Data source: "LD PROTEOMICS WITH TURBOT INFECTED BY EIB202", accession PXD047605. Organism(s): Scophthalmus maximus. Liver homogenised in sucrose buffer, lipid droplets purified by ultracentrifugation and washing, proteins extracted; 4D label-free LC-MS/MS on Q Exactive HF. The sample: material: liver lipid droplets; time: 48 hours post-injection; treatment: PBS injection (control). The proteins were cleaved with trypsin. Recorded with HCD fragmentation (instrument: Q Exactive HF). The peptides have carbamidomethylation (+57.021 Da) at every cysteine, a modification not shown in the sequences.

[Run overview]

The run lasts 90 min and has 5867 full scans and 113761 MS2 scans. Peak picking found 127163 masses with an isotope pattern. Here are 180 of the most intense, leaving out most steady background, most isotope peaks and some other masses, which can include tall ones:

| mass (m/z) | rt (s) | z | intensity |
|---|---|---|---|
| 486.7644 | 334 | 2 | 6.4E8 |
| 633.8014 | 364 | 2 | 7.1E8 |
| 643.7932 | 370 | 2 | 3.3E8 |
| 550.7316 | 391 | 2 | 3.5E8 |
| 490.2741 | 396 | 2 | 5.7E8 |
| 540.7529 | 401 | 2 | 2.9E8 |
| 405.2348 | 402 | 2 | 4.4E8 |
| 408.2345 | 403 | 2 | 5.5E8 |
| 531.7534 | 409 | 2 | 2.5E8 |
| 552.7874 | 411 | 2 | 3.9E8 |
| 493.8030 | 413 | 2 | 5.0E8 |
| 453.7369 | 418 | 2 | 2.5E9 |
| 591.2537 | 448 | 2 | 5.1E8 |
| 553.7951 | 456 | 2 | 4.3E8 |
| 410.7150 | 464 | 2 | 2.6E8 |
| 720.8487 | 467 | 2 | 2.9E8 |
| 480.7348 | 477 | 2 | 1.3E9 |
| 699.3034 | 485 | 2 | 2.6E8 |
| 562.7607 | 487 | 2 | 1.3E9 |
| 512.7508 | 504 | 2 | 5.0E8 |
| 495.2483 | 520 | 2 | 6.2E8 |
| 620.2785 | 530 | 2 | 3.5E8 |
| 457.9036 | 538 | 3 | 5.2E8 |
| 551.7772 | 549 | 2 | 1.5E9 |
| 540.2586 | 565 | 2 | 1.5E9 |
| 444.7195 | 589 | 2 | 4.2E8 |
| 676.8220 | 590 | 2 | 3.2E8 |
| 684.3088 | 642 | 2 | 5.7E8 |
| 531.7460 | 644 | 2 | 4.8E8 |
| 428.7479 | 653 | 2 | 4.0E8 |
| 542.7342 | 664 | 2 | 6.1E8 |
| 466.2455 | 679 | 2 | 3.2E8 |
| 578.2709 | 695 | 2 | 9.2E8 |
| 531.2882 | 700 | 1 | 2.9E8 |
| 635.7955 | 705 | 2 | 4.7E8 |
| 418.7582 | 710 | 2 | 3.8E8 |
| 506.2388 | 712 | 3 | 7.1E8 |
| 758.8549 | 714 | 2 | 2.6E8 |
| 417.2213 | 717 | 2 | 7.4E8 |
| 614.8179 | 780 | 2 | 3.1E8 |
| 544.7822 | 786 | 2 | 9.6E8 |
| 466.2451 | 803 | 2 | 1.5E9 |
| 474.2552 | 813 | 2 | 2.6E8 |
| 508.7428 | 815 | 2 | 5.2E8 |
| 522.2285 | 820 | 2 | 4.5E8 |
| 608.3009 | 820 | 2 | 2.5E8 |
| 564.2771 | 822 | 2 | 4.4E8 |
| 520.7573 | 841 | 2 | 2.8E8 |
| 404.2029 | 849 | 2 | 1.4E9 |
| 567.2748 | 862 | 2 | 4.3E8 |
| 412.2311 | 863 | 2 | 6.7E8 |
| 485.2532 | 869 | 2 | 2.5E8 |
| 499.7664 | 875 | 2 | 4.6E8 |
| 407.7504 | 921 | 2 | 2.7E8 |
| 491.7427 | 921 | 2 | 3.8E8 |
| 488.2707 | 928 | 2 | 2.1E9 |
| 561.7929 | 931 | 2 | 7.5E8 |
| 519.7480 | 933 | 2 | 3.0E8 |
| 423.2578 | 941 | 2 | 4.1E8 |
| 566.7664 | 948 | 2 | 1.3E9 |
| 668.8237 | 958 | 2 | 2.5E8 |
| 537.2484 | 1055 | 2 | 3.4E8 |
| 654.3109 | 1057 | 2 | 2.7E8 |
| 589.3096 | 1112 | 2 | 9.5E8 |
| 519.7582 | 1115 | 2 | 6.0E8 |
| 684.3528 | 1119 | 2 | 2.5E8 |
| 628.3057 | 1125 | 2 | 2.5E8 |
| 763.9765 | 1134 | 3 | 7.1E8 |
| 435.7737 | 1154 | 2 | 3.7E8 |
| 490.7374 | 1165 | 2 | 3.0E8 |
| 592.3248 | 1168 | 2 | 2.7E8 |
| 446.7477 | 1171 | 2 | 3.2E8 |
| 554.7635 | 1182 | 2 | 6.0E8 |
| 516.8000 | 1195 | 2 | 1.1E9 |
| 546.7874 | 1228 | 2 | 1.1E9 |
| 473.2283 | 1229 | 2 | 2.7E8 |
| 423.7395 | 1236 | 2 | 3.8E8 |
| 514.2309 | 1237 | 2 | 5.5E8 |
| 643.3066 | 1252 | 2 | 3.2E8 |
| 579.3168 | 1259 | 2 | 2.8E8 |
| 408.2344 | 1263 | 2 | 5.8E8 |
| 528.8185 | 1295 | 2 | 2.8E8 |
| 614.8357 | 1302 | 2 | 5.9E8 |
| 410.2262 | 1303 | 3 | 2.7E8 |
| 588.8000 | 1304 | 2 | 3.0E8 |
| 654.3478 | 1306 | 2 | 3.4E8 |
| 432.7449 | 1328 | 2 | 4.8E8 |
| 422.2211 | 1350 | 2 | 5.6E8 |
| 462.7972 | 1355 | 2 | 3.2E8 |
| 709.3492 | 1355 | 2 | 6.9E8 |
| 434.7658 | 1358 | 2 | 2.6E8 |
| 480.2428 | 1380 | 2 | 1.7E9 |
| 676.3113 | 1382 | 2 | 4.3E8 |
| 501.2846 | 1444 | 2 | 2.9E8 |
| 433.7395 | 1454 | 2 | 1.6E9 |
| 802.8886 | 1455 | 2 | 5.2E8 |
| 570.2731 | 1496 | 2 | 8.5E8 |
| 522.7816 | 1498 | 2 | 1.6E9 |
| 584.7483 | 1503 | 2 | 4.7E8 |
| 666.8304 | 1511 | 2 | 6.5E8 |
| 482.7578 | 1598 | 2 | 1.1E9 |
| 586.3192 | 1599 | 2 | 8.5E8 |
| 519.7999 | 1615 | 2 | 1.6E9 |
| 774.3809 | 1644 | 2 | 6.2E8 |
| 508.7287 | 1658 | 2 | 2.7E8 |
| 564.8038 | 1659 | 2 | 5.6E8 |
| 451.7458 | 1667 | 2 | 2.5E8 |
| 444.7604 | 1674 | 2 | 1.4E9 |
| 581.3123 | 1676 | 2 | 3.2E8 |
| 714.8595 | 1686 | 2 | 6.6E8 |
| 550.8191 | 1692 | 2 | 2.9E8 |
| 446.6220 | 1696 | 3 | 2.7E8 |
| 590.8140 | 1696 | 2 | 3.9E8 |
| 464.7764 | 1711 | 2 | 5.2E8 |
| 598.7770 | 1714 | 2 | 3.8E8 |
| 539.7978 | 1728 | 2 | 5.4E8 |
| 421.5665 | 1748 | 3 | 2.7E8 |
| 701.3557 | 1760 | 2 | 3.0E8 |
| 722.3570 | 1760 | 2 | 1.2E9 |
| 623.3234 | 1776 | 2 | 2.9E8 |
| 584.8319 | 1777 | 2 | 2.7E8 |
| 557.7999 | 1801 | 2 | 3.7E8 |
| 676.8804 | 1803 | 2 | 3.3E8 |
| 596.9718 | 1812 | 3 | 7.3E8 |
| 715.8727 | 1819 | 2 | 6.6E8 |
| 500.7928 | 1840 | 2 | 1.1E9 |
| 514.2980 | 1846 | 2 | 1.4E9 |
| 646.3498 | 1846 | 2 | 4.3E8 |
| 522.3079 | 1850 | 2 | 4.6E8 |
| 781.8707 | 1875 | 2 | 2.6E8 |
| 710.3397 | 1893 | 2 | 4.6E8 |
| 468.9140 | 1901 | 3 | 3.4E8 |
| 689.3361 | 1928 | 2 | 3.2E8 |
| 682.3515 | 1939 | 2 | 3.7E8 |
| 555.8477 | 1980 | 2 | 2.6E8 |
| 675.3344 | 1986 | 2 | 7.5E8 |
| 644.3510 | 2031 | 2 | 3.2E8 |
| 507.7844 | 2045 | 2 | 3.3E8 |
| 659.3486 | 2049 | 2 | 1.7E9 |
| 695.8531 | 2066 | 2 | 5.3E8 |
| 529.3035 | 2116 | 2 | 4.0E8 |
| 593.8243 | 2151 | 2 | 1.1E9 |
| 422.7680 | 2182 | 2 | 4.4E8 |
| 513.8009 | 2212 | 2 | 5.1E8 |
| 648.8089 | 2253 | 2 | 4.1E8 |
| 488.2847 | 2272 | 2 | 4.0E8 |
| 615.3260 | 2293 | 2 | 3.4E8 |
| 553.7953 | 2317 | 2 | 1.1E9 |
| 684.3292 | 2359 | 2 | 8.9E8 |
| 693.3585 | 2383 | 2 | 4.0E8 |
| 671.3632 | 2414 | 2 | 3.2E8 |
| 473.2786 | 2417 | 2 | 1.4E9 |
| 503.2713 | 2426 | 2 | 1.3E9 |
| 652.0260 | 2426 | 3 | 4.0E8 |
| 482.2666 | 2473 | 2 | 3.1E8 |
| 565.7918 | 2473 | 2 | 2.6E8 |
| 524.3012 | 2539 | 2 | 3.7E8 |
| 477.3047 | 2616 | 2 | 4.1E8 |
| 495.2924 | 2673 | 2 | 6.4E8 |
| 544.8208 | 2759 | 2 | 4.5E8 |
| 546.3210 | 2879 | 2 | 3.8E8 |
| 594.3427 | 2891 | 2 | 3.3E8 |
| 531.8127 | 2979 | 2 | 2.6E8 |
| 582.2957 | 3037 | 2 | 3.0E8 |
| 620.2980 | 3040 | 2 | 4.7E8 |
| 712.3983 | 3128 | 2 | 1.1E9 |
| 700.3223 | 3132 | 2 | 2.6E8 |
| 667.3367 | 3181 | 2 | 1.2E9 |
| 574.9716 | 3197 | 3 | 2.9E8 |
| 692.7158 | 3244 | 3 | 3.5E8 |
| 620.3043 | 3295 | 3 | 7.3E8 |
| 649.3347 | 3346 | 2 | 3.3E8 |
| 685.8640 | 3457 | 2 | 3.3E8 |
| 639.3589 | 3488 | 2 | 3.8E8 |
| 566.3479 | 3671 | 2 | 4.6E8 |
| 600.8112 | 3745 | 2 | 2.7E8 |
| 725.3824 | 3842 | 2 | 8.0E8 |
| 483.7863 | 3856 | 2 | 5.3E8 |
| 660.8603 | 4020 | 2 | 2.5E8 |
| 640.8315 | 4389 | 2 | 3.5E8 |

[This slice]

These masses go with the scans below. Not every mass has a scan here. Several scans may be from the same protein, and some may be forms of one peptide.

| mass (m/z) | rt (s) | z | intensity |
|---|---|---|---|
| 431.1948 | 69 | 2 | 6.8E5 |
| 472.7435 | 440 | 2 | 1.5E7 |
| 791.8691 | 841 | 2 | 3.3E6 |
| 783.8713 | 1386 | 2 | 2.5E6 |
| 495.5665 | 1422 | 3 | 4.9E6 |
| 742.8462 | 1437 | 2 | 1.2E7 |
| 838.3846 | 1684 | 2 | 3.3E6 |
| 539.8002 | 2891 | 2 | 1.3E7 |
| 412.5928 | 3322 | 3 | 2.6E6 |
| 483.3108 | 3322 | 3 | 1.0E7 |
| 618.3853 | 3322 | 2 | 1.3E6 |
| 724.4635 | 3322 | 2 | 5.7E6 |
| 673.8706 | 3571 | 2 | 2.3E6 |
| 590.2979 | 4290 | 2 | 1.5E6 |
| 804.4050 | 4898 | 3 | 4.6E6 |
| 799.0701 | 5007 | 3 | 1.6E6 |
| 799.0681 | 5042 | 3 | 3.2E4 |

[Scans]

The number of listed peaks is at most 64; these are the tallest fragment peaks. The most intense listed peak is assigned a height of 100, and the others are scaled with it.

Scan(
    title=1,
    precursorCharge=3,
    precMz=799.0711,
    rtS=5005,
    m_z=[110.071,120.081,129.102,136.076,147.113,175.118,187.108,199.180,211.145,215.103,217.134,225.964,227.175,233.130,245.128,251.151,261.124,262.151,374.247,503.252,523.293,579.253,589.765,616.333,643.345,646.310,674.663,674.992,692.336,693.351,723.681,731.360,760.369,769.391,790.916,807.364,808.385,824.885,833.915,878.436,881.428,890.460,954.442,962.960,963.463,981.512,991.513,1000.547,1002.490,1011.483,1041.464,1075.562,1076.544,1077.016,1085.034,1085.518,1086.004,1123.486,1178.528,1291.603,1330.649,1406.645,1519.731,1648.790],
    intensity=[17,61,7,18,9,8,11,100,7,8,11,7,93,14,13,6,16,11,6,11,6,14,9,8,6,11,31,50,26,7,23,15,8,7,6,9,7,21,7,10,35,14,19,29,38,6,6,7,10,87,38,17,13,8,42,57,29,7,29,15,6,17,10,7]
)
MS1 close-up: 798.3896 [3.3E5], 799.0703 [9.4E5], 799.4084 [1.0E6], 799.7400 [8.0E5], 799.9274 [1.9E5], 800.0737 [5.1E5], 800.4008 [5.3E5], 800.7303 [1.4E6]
Match: LIFPYLELDLHSFDLGMESR
ID confidence: almost certain
From: Isocitrate dehydrogenase [NADP] (idh1, A0A8D3AT62)
Peaks accounted for: [(175.12, "y(1)"), (262.15, "y(2)"), (579.25, "y(5)"), (692.34, "y(6)"), (807.36, "y(7)"), (954.44, "y(8)"), (1041.46, "y(9)"), (1178.53, "y(10)"), (589.77, "y(10)++"), (1291.60, "y(11)"), (646.31, "y(11)++"), (1406.65, "y(12)"), (1519.73, "y(13)"), (760.37, "y(13)++"), (1648.79, "y(14)"), (824.89, "y(14)++"), (881.43, "y(15)++"), (962.96, "y(16)++"), (1011.48, "y(17)++"), (674.66, "y(17)+++"), (1085.03, "y(18)++"), (723.68, "y(18)+++"), (227.18, "b(2)"), (374.25, "b(3)"), (245.13, "y(2)-NH3"), (1002.49, "y(17)-H2O++"), (199.18, "a(2)"), (233.13, "int PY-CO"), (251.15, "int LH"), (261.12, "int PY"), (503.25, "int PYLE"), (616.33, "int PYLEL"), (731.36, "int PYLELD"), (110.07, "imm H"), (120.08, "imm F"), (136.08, "imm Y"), (674.99, "y(17)+++ iso1"), (963.46, "y(16)++ iso1")]

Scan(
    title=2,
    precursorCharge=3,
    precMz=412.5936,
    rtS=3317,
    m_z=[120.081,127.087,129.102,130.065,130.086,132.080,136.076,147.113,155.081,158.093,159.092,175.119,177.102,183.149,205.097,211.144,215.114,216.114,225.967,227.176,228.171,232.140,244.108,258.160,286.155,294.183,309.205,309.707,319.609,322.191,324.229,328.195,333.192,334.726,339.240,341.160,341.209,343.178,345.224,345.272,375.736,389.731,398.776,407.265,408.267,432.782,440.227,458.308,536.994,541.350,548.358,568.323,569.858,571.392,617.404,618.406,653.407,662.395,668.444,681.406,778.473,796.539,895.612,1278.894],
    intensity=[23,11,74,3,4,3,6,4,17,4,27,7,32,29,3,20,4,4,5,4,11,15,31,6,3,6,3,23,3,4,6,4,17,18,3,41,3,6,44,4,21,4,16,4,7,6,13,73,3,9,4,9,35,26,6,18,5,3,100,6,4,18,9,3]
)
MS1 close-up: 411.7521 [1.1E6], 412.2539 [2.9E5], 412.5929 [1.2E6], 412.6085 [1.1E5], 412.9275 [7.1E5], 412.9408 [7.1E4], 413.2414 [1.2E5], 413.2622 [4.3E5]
Match: PGWVKPIIIGR
ID confidence: almost certain
From: Isocitrate dehydrogenase [NADP] (idh1, A0A8D3AT62)
Peaks accounted for: [(175.12, "y(1)"), (232.14, "y(2)"), (345.22, "y(3)"), (458.31, "y(4)"), (571.39, "y(5)"), (668.44, "y(6)"), (334.73, "y(6)++"), (796.54, "y(7)"), (398.78, "y(7)++"), (895.61, "y(8)"), (541.35, "y(9)++"), (569.86, "y(10)++"), (155.08, "b(2)"), (341.16, "b(3)"), (440.23, "b(4)"), (568.32, "b(5)"), (333.19, "b(6)++"), (389.73, "b(7)++"), (158.09, "y(1)-NH3"), (215.11, "y(2)-NH3"), (328.20, "y(3)-NH3"), (127.09, "a(2)"), (183.15, "int PI-CO"), (211.14, "int PI"), (216.11, "int GW-CO"), (227.18, "int II"), (228.17, "int VK"), (244.11, "int GW"), (258.16, "int WV-CO"), (286.16, "int WV"), (324.23, "int PII"), (339.24, "int KPI"), (343.18, "int GWV"), (159.09, "imm W")]

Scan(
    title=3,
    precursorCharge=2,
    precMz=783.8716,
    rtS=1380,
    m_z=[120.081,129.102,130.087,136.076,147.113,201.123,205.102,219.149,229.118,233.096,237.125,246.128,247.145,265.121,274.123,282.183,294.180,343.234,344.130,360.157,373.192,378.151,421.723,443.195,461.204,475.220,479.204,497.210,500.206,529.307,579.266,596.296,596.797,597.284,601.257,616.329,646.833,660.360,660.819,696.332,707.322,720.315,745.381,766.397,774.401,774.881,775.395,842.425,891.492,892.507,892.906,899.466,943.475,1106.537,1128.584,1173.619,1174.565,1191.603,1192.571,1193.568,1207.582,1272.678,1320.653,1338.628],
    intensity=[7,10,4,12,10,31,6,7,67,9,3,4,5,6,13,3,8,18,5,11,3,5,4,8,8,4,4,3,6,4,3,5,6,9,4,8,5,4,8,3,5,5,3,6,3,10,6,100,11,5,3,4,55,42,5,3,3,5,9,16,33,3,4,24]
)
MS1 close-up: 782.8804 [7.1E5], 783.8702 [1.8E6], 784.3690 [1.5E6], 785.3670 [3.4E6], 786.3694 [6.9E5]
Match: VEMTYTPESGEPVK
ID confidence: almost certain
From: Isocitrate dehydrogenase [NADP] (idh1, A0A8D3AT62)
Peaks accounted for: [(147.11, "y(1)"), (343.23, "y(3)"), (616.33, "y(6)"), (745.38, "y(7)"), (373.19, "y(7)++"), (842.43, "y(8)"), (421.72, "y(8)++"), (943.48, "y(9)"), (1106.54, "y(10)"), (1207.58, "y(11)"), (1338.63, "y(12)"), (229.12, "b(2)"), (360.16, "b(3)"), (461.20, "b(4)"), (129.10, "y(1)-H2O"), (130.09, "y(1)-NH3"), (660.82, "y(12)-H2O++"), (443.20, "b(4)-H2O"), (201.12, "a(2)"), (205.10, "int MT-CO"), (233.10, "int MT"), (237.13, "int TY-CO"), (265.12, "int TY"), (497.21, "int MTYT"), (136.08, "imm Y")]

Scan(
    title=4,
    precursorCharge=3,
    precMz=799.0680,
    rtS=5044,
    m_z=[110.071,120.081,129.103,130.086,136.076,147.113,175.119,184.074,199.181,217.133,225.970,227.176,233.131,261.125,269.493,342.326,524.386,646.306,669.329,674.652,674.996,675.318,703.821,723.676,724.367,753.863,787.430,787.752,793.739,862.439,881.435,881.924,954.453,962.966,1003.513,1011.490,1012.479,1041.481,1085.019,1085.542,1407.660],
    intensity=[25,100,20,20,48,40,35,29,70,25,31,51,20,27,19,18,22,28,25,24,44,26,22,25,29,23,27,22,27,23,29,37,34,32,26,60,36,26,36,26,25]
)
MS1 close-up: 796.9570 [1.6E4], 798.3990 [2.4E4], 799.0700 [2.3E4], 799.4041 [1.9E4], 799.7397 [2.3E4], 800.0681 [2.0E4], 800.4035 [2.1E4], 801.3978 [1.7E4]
The same precursor as scan 1. Recurring here: scan 1's y(1), y(8), y(9), y(11)++, y(15)++, y(16)++, y(17)++ and y(18)++.
Match: LIFPYLELDLHSFDLGMESR
ID confidence: highly likely
From: Isocitrate dehydrogenase [NADP] (idh1, A0A8D3AT62)
Peaks accounted for: [(175.12, "y(1)"), (954.45, "y(8)"), (1041.48, "y(9)"), (646.31, "y(11)++"), (703.82, "y(12)++"), (881.44, "y(15)++"), (962.97, "y(16)++"), (1011.49, "y(17)++"), (1085.02, "y(18)++"), (227.18, "b(2)"), (675.32, "y(6)-NH3"), (199.18, "a(2)"), (233.13, "int PY-CO"), (261.13, "int PY"), (110.07, "imm H"), (120.08, "imm F"), (136.08, "imm Y")]

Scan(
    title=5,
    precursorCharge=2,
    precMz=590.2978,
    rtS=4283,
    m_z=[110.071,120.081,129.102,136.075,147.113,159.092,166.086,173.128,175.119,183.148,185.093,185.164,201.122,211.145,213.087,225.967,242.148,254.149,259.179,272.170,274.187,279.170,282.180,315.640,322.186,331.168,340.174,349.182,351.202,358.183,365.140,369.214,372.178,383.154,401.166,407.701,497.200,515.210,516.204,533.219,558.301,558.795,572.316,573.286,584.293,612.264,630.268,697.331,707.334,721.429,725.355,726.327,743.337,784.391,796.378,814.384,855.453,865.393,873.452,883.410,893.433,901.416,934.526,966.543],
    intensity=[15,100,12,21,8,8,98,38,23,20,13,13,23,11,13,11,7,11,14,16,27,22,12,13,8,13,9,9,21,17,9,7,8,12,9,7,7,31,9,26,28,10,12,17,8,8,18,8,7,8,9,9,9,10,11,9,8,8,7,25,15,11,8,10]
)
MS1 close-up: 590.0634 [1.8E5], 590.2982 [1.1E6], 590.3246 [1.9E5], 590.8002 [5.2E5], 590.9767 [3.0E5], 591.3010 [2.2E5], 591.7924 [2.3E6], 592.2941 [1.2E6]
Match: ETSTNPIASIF
ID confidence: almost certain
From: Isocitrate dehydrogenase [NADP] (idh1, A0A8D3AT62)
Peaks accounted for: [(166.09, "y(1)"), (279.17, "y(2)"), (533.22, "b(5)"), (630.27, "b(6)"), (814.38, "b(8)"), (901.42, "b(9)"), (213.09, "b(2)-H2O"), (401.17, "b(4)-H2O"), (515.21, "b(5)-H2O"), (516.20, "b(5)-NH3"), (612.26, "b(6)-H2O"), (725.36, "b(7)-H2O"), (726.33, "b(7)-NH3"), (796.38, "b(8)-H2O"), (883.41, "b(9)-H2O"), (282.18, "int PIA"), (369.21, "int PIAS"), (120.08, "imm F")]

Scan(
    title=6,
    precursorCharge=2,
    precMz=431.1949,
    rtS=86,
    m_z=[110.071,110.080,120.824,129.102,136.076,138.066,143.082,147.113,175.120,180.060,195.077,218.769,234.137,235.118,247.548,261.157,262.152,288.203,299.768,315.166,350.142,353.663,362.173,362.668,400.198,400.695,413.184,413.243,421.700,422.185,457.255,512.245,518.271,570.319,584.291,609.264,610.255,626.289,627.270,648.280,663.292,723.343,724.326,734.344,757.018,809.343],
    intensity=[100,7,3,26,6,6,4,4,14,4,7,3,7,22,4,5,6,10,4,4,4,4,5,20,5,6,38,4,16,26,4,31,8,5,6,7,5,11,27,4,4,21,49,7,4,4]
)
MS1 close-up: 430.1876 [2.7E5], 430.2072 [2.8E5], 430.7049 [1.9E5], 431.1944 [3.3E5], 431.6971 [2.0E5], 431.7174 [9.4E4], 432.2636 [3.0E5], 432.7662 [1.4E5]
Match: no confident match

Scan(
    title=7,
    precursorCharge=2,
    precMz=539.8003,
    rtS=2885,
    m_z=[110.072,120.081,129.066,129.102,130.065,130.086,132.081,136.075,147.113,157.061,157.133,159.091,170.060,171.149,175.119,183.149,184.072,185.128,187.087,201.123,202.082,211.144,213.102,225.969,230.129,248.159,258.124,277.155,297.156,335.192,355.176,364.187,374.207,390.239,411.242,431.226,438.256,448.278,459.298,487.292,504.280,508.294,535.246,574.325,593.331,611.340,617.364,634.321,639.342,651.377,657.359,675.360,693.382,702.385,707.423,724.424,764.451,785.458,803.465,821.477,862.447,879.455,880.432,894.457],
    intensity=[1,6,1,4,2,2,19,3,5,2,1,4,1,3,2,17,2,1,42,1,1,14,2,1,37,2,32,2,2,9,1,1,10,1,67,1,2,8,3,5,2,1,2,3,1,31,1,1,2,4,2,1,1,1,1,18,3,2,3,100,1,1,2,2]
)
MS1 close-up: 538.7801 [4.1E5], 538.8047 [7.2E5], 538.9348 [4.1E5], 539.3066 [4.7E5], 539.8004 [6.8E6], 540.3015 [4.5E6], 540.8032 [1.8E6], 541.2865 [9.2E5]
Match: AWPLYLSTK
ID confidence: almost certain
From: Isocitrate dehydrogenase [NADP] (idh1, A0A8D3AT62)
Peaks accounted for: [(147.11, "y(1)"), (248.16, "y(2)"), (335.19, "y(3)"), (448.28, "y(4)"), (611.34, "y(5)"), (724.42, "y(6)"), (821.48, "y(7)"), (411.24, "y(7)++"), (504.28, "y(8)++"), (258.12, "b(2)"), (355.18, "b(3)"), (129.10, "y(1)-H2O"), (130.09, "y(1)-NH3"), (593.33, "y(5)-H2O"), (803.47, "y(7)-H2O"), (230.13, "a(2)"), (183.15, "int PL-CO"), (201.12, "int LS"), (211.14, "int PL"), (277.16, "int LY"), (364.19, "int YLS"), (374.21, "int PLY"), (390.24, "int LYL"), (487.29, "int PLYL"), (574.33, "int PLYLS"), (136.08, "imm Y"), (159.09, "imm W")]

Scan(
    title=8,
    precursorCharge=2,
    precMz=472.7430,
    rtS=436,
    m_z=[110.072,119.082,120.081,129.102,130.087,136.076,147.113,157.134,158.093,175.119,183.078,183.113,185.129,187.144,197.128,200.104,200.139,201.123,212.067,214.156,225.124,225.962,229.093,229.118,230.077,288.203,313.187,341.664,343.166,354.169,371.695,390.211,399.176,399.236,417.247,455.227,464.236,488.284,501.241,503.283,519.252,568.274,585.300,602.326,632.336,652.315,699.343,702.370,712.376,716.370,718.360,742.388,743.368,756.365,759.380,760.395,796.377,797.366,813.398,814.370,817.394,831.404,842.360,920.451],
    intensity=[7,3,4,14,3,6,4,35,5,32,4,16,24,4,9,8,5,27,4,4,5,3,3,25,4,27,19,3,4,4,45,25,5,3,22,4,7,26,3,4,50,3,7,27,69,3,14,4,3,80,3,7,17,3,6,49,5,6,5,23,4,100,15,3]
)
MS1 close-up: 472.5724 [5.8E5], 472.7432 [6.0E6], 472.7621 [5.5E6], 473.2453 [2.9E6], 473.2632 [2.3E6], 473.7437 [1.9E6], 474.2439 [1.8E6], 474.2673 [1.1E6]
Match: LDNNAELR
ID confidence: almost certain
From: Isocitrate dehydrogenase [NADP] (idh1, A0A8D3AT62)
Peaks accounted for: [(175.12, "y(1)"), (288.20, "y(2)"), (417.25, "y(3)"), (488.28, "y(4)"), (602.33, "y(5)"), (716.37, "y(6)"), (831.40, "y(7)"), (229.12, "b(2)"), (343.17, "b(3)"), (158.09, "y(1)-NH3"), (399.24, "y(3)-H2O"), (585.30, "y(5)-NH3"), (699.34, "y(6)-NH3"), (814.37, "y(7)-NH3"), (201.12, "a(2)"), (464.24, "p-NH3++"), (229.09, "int NN"), (230.08, "int DN")]

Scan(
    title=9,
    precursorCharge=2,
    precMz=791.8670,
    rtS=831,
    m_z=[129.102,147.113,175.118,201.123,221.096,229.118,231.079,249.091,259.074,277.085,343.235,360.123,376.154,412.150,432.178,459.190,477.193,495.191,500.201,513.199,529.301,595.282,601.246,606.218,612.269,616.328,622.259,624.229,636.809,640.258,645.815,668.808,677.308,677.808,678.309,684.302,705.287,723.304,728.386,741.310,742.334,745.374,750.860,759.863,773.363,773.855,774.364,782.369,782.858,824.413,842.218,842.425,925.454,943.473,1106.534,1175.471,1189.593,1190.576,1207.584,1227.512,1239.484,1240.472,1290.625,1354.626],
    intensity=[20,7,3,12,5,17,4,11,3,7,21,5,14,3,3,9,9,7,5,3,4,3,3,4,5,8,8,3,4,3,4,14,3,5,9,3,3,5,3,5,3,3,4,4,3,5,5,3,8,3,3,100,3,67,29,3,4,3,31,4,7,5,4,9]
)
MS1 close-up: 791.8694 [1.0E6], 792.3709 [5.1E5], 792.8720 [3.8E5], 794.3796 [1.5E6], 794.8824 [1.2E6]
Compared with scan 3, this peptide measures about 15.99 Da heavier. Recurring here: that scan's y(1), y(3), y(6), y(7), y(8), y(9), y(10) and y(11). Moved by the same mass: scan 3's b(3) to 376.15, y(12) to 1354.63.
Match: VEM(ox)TYTPESGEPVK
ID confidence: almost certain
From: Isocitrate dehydrogenase [NADP] (idh1, A0A8D3AT62)
Peaks accounted for: [(147.11, "y(1)"), (343.24, "y(3)"), (529.30, "y(5)"), (616.33, "y(6)"), (745.37, "y(7)"), (842.43, "y(8)"), (943.47, "y(9)"), (1106.53, "y(10)"), (1207.58, "y(11)"), (1354.63, "y(12)"), (677.81, "y(12)++"), (742.33, "y(13)++"), (229.12, "b(2)"), (376.15, "b(3)"), (640.26, "b(5)"), (741.31, "b(6)"), (129.10, "y(1)-H2O"), (824.41, "y(8)-H2O"), (925.45, "y(9)-H2O"), (595.28, "y(11)-H2O++"), (1290.63, "y(12)-CH4SO"), (645.82, "y(12)-CH4SO++"), (668.81, "y(12)-H2O++"), (459.19, "b(4)-H2O"), (622.26, "b(5)-H2O"), (677.31, "b(6)-CH4SO"), (723.30, "b(6)-H2O"), (774.36, "b(7)-CH4SO"), (201.12, "a(2)"), (612.27, "a(5)"), (782.86, "p-H2O++"), (221.10, "int M(ox)T-CO"), (231.08, "int M(ox)T-H2O"), (249.09, "int M(ox)T"), (259.07, "int EM(ox)-H2O"), (277.09, "int EM(ox)"), (412.15, "int M(ox)TY"), (500.20, "int PESGE"), (513.20, "int M(ox)TYT"), (678.31, "y(12)++ iso1")]

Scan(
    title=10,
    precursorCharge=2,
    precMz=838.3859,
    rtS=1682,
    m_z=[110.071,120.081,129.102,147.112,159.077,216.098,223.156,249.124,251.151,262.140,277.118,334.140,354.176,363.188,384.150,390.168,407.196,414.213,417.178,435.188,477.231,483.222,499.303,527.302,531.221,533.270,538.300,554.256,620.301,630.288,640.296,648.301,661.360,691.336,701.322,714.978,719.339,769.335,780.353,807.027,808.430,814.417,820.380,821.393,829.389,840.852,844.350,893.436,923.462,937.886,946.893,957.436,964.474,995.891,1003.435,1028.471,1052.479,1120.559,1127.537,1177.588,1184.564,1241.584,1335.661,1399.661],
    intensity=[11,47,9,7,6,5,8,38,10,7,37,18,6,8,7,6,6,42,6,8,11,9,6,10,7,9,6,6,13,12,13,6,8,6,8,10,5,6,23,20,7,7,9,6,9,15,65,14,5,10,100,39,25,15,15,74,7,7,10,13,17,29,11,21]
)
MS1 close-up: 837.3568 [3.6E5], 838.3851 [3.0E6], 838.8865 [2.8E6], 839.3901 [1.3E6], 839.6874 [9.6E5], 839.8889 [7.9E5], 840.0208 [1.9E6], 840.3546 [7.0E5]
Match: FEGTGGVALGM(ox)YNTDK
ID confidence: almost certain
From: Isocitrate dehydrogenase [NADP] (idh1, A0A8D3AT62)
Peaks accounted for: [(147.11, "y(1)"), (262.14, "y(2)"), (363.19, "y(3)"), (477.23, "y(4)"), (640.30, "y(5)"), (844.35, "y(7)"), (957.44, "y(8)"), (1028.47, "y(9)"), (1127.54, "y(10)"), (1184.56, "y(11)"), (1241.58, "y(12)"), (1399.66, "y(14)"), (277.12, "b(2)"), (334.14, "b(3)"), (435.19, "b(4)"), (648.30, "b(7)"), (719.34, "b(8)"), (129.10, "y(1)-H2O"), (780.35, "y(7)-CH4SO"), (893.44, "y(8)-CH4SO"), (964.47, "y(9)-CH4SO"), (1120.56, "y(11)-CH4SO"), (1177.59, "y(12)-CH4SO"), (1335.66, "y(14)-CH4SO"), (417.18, "b(4)-H2O"), (531.22, "b(6)-H2O"), (630.29, "b(7)-H2O"), (701.32, "b(8)-H2O"), (814.42, "b(9)-H2O"), (249.12, "a(2)"), (407.20, "a(4)"), (620.30, "a(7)"), (829.39, "p-H2O++"), (159.08, "int GT"), (216.10, "int NT"), (120.08, "imm F")]

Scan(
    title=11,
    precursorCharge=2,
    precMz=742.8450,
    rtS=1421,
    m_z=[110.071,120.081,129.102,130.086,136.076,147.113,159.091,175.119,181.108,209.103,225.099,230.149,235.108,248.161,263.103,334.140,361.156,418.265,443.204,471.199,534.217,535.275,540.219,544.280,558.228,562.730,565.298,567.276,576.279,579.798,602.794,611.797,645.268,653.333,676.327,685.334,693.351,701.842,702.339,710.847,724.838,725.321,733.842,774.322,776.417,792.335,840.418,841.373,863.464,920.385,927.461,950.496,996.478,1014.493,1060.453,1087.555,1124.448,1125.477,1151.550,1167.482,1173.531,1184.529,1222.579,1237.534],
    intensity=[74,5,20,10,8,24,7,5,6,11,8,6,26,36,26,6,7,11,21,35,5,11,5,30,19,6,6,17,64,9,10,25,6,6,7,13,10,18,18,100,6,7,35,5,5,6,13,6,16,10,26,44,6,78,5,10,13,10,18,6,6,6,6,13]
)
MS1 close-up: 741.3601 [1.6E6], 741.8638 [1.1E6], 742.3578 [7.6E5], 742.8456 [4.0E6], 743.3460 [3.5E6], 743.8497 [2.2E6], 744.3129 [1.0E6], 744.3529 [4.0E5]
Match: DFAHSSFQM(ox)GLTK
ID confidence: almost certain
From: Isocitrate dehydrogenase [NADP] (idh1, A0A8D3AT62)
Peaks accounted for: [(147.11, "y(1)"), (248.16, "y(2)"), (418.27, "y(4)"), (565.30, "y(5)"), (693.35, "y(6)"), (840.42, "y(7)"), (927.46, "y(8)"), (1014.49, "y(9)"), (1151.55, "y(10)"), (576.28, "y(10)++"), (1222.58, "y(11)"), (611.80, "y(11)++"), (685.33, "y(12)++"), (263.10, "b(2)"), (334.14, "b(3)"), (471.20, "b(4)"), (558.23, "b(5)"), (645.27, "b(6)"), (792.34, "b(7)"), (920.39, "b(8)"), (534.22, "b(9)++"), (1124.45, "b(10)"), (562.73, "b(10)++"), (1237.53, "b(11)"), (129.10, "y(1)-H2O"), (130.09, "y(1)-NH3"), (230.15, "y(2)-H2O"), (676.33, "y(6)-NH3"), (863.46, "y(8)-CH4SO"), (950.50, "y(9)-CH4SO"), (996.48, "y(9)-H2O"), (1087.56, "y(10)-CH4SO"), (544.28, "y(10)-CH4SO++"), (567.28, "y(10)-H2O++"), (579.80, "y(11)-CH4SO++"), (602.79, "y(11)-H2O++"), (653.33, "y(12)-CH4SO++"), (540.22, "b(5)-H2O"), (774.32, "b(7)-H2O"), (1060.45, "b(10)-CH4SO"), (1173.53, "b(11)-CH4SO"), (235.11, "a(2)"), (443.20, "a(4)"), (710.85, "p-CH4SO++"), (733.84, "p-H2O++"), (181.11, "int AH-CO"), (209.10, "int AH"), (225.10, "int HS"), (110.07, "imm H"), (120.08, "imm F")]

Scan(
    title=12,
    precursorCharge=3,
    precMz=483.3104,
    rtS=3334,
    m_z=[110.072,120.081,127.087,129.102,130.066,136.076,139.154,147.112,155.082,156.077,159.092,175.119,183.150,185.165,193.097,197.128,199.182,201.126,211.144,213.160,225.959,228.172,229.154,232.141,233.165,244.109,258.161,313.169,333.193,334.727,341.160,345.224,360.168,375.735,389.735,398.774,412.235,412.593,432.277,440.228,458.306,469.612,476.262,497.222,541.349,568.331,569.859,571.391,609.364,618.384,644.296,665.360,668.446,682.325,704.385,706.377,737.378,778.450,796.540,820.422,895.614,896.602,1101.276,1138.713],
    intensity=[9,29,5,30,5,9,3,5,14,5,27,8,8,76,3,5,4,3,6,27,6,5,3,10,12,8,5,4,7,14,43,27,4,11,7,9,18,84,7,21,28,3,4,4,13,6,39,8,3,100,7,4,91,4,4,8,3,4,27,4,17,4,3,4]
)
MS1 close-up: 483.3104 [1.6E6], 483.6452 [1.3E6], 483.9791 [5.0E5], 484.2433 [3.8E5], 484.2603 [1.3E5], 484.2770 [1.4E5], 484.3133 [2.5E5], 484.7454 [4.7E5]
Relative to scan 2, this peptide measures about 212.15 Da heavier. The two peak together, so the shorter may have broken off the longer in the ion source. Shared peaks include scan 2's y(5), y(6), y(6)++, y(7), y(7)++, y(8), y(9)++ and y(10)++.
Match: LVPGWVKPIIIGR
ID confidence: almost certain
From: Isocitrate dehydrogenase [NADP] (idh1, A0A8D3AT62)
Peaks accounted for: [(175.12, "y(1)"), (232.14, "y(2)"), (345.22, "y(3)"), (458.31, "y(4)"), (571.39, "y(5)"), (668.45, "y(6)"), (334.73, "y(6)++"), (796.54, "y(7)"), (398.77, "y(7)++"), (895.61, "y(8)"), (541.35, "y(9)++"), (1138.71, "y(10)"), (569.86, "y(10)++"), (618.38, "y(11)++"), (412.59, "y(11)+++"), (213.16, "b(2)"), (185.17, "a(2)"), (127.09, "int PG-CO"), (155.08, "int PG"), (183.15, "int PI-CO"), (197.13, "int VP"), (211.14, "int PI"), (228.17, "int VK"), (244.11, "int GW"), (341.16, "int PGW"), (440.23, "int VPGW"), (159.09, "imm W")]

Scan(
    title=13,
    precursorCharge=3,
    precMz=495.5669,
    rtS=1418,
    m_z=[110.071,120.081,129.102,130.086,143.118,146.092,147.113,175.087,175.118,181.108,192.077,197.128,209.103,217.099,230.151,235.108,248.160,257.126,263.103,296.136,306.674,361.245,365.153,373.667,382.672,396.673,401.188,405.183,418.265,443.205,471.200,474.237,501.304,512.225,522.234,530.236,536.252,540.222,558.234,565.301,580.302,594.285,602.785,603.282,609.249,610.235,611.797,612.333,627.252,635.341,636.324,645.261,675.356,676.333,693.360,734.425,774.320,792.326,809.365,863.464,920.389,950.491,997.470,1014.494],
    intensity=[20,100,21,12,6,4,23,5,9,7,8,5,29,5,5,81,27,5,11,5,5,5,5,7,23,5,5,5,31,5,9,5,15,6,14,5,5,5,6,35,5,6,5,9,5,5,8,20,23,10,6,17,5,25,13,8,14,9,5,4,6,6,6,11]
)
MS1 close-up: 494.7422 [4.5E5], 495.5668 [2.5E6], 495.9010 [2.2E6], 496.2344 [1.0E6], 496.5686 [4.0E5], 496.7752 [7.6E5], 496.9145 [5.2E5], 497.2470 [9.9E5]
Same neutral mass as scan 11, at another charge and at about the same time. The peaks in common include scan 11's b(8), y(1), y(2), y(4), y(5), y(6), y(9) and y(11)++.
Match: DFAHSSFQM(ox)GLTK
ID confidence: almost certain
From: Isocitrate dehydrogenase [NADP] (idh1, A0A8D3AT62)
Peaks accounted for: [(147.11, "y(1)"), (248.16, "y(2)"), (361.25, "y(3)"), (418.27, "y(4)"), (565.30, "y(5)"), (693.36, "y(6)"), (1014.49, "y(9)"), (611.80, "y(11)++"), (263.10, "b(2)"), (471.20, "b(4)"), (558.23, "b(5)"), (645.26, "b(6)"), (792.33, "b(7)"), (396.67, "b(7)++"), (920.39, "b(8)"), (129.10, "y(1)-H2O"), (130.09, "y(1)-NH3"), (230.15, "y(2)-H2O"), (501.30, "y(5)-CH4SO"), (675.36, "y(6)-H2O"), (676.33, "y(6)-NH3"), (863.46, "y(8)-CH4SO"), (950.49, "y(9)-CH4SO"), (997.47, "y(9)-NH3"), (602.79, "y(11)-H2O++"), (603.28, "y(11)-NH3++"), (540.22, "b(5)-H2O"), (627.25, "b(6)-H2O"), (774.32, "b(7)-H2O"), (235.11, "a(2)"), (443.21, "a(4)"), (530.24, "a(5)"), (474.24, "p-CH4SO+++"), (181.11, "int AH-CO"), (209.10, "int AH"), (296.14, "int AHS"), (110.07, "imm H"), (120.08, "imm F")]

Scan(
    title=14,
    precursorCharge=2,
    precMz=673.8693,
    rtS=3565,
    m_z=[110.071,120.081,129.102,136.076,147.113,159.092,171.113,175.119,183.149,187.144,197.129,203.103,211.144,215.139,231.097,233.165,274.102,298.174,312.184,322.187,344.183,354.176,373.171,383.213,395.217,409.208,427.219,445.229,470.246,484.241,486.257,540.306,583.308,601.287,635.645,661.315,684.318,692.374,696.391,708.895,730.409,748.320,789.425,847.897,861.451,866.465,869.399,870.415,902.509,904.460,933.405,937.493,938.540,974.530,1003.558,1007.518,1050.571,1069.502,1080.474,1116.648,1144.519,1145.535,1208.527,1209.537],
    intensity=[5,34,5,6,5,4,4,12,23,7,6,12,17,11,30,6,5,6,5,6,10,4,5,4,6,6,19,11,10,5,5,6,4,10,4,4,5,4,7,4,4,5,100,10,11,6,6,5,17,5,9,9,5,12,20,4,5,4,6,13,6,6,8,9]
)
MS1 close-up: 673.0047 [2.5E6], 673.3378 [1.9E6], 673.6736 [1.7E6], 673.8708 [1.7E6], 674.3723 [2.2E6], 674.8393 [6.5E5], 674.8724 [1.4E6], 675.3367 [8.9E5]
Match: TELTLPAGIEFR
ID confidence: almost certain
From: Putative afadin (SMAX5B_000093, A0A2U9CWU0)
Peaks accounted for: [(175.12, "y(1)"), (322.19, "y(2)"), (692.37, "y(6)"), (789.43, "y(7)"), (395.22, "y(7)++"), (902.51, "y(8)"), (1003.56, "y(9)"), (1116.65, "y(10)"), (231.10, "b(2)"), (344.18, "b(3)"), (445.23, "b(4)"), (427.22, "b(4)-H2O"), (540.31, "b(5)-H2O"), (203.10, "a(2)"), (171.11, "int GI"), (187.14, "int LT-CO"), (197.13, "int LT-H2O"), (215.14, "int LT"), (120.08, "imm F")]
Likely interfering peptide: LPITGDVIGAFGQM(ox)MSAHR (3+), giving b(2) 211.14, y(3) 383.21, y(4) 470.25, y(5) 601.29, b(7) 696.39, y(6) 748.32, y(8) 933.41, y(9) 1080.47, y(11) 1208.53

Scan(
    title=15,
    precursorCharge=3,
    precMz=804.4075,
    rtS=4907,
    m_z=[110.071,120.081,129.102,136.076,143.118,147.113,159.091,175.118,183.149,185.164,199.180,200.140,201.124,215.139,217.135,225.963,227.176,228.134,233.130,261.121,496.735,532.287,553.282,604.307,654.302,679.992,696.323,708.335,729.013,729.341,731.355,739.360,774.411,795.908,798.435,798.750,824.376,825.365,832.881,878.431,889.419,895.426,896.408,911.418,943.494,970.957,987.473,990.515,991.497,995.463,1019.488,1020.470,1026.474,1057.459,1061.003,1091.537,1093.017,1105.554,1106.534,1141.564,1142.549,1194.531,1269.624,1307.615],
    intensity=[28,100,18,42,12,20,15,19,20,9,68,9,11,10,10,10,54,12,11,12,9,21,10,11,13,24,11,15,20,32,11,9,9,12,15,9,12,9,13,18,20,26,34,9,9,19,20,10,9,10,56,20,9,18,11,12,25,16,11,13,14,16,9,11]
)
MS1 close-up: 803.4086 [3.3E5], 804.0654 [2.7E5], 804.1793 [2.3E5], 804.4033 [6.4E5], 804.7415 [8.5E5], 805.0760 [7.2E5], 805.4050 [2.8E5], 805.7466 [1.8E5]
Relative to scan 1, the neutral mass is about 16.01 Da heavier. Recurring here: that scan's b(2) and y(1). Moved by the same mass, divided by the ion's charge: scan 1's y(6) to 708.34, y(9) to 1057.46, y(10) to 1194.53, y(11) to 1307.62, y(11)++ to 654.30.
Match: LIFPYLELDLHSFDLGM(ox)ESR
ID confidence: almost certain
From: Isocitrate dehydrogenase [NADP] (idh1, A0A8D3AT62)
Peaks accounted for: [(175.12, "y(1)"), (708.34, "y(6)"), (1057.46, "y(9)"), (1194.53, "y(10)"), (1307.62, "y(11)"), (654.30, "y(11)++"), (832.88, "y(14)++"), (889.42, "y(15)++"), (970.96, "y(16)++"), (1019.49, "y(17)++"), (679.99, "y(17)+++"), (1093.02, "y(18)++"), (729.01, "y(18)+++"), (227.18, "b(2)"), (824.38, "y(14)-NH3++"), (199.18, "a(2)"), (110.07, "imm H"), (120.08, "imm F"), (136.08, "imm Y"), (729.34, "y(18)+++ iso1")]
Likely interfering peptide: YPITEYQPIYFVAESFEDAK (3+), giving y(1) 147.11, b(2) 261.12, y(6) 696.32, y(7) 825.37, y(9) 995.46, b(9) 1105.55

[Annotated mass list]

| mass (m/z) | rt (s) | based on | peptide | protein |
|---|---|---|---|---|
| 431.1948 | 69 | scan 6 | unlabelled | - |
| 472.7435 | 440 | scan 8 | LDNNAELR | idh1 |
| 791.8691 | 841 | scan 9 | VEM(ox)TYTPESGEPVK | idh1 |
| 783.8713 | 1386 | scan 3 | VEMTYTPESGEPVK | idh1 |
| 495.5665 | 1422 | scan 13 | DFAHSSFQM(ox)GLTK | idh1 |
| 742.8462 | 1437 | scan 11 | DFAHSSFQM(ox)GLTK | idh1 |
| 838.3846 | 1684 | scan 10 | FEGTGGVALGM(ox)YNTDK | idh1 |
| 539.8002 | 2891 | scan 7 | AWPLYLSTK | idh1 |
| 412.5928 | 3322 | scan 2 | PGWVKPIIIGR | idh1 |
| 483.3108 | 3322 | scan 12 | LVPGWVKPIIIGR | idh1 |
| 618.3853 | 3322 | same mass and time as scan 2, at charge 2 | PGWVKPIIIGR | idh1 |
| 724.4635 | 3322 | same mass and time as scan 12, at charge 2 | LVPGWVKPIIIGR | idh1 |
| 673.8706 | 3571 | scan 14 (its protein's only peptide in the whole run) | TELTLPAGIEFR | Putative afadin (A0A2U9CWU0) (rests on one peptide) |
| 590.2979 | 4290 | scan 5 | ETSTNPIASIF | idh1 |
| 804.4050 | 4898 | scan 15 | LIFPYLELDLHSFDLGM(ox)ESR | idh1 |
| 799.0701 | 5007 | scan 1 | LIFPYLELDLHSFDLGMESR | idh1 |
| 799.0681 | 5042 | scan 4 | LIFPYLELDLHSFDLGMESR | idh1 |

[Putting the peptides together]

- Scans 1, 2, 3, 4, 5, 7, 8, 9, 10, 11, 12, 13 and 15: 9 peptides of Isocitrate dehydrogenase [NADP] (idh1, A0A8D3AT62). These scans cover residues 39-58, 129-141, 161-174, 180-195, 199-220, 332-342 and 354-361 of its 423 residues.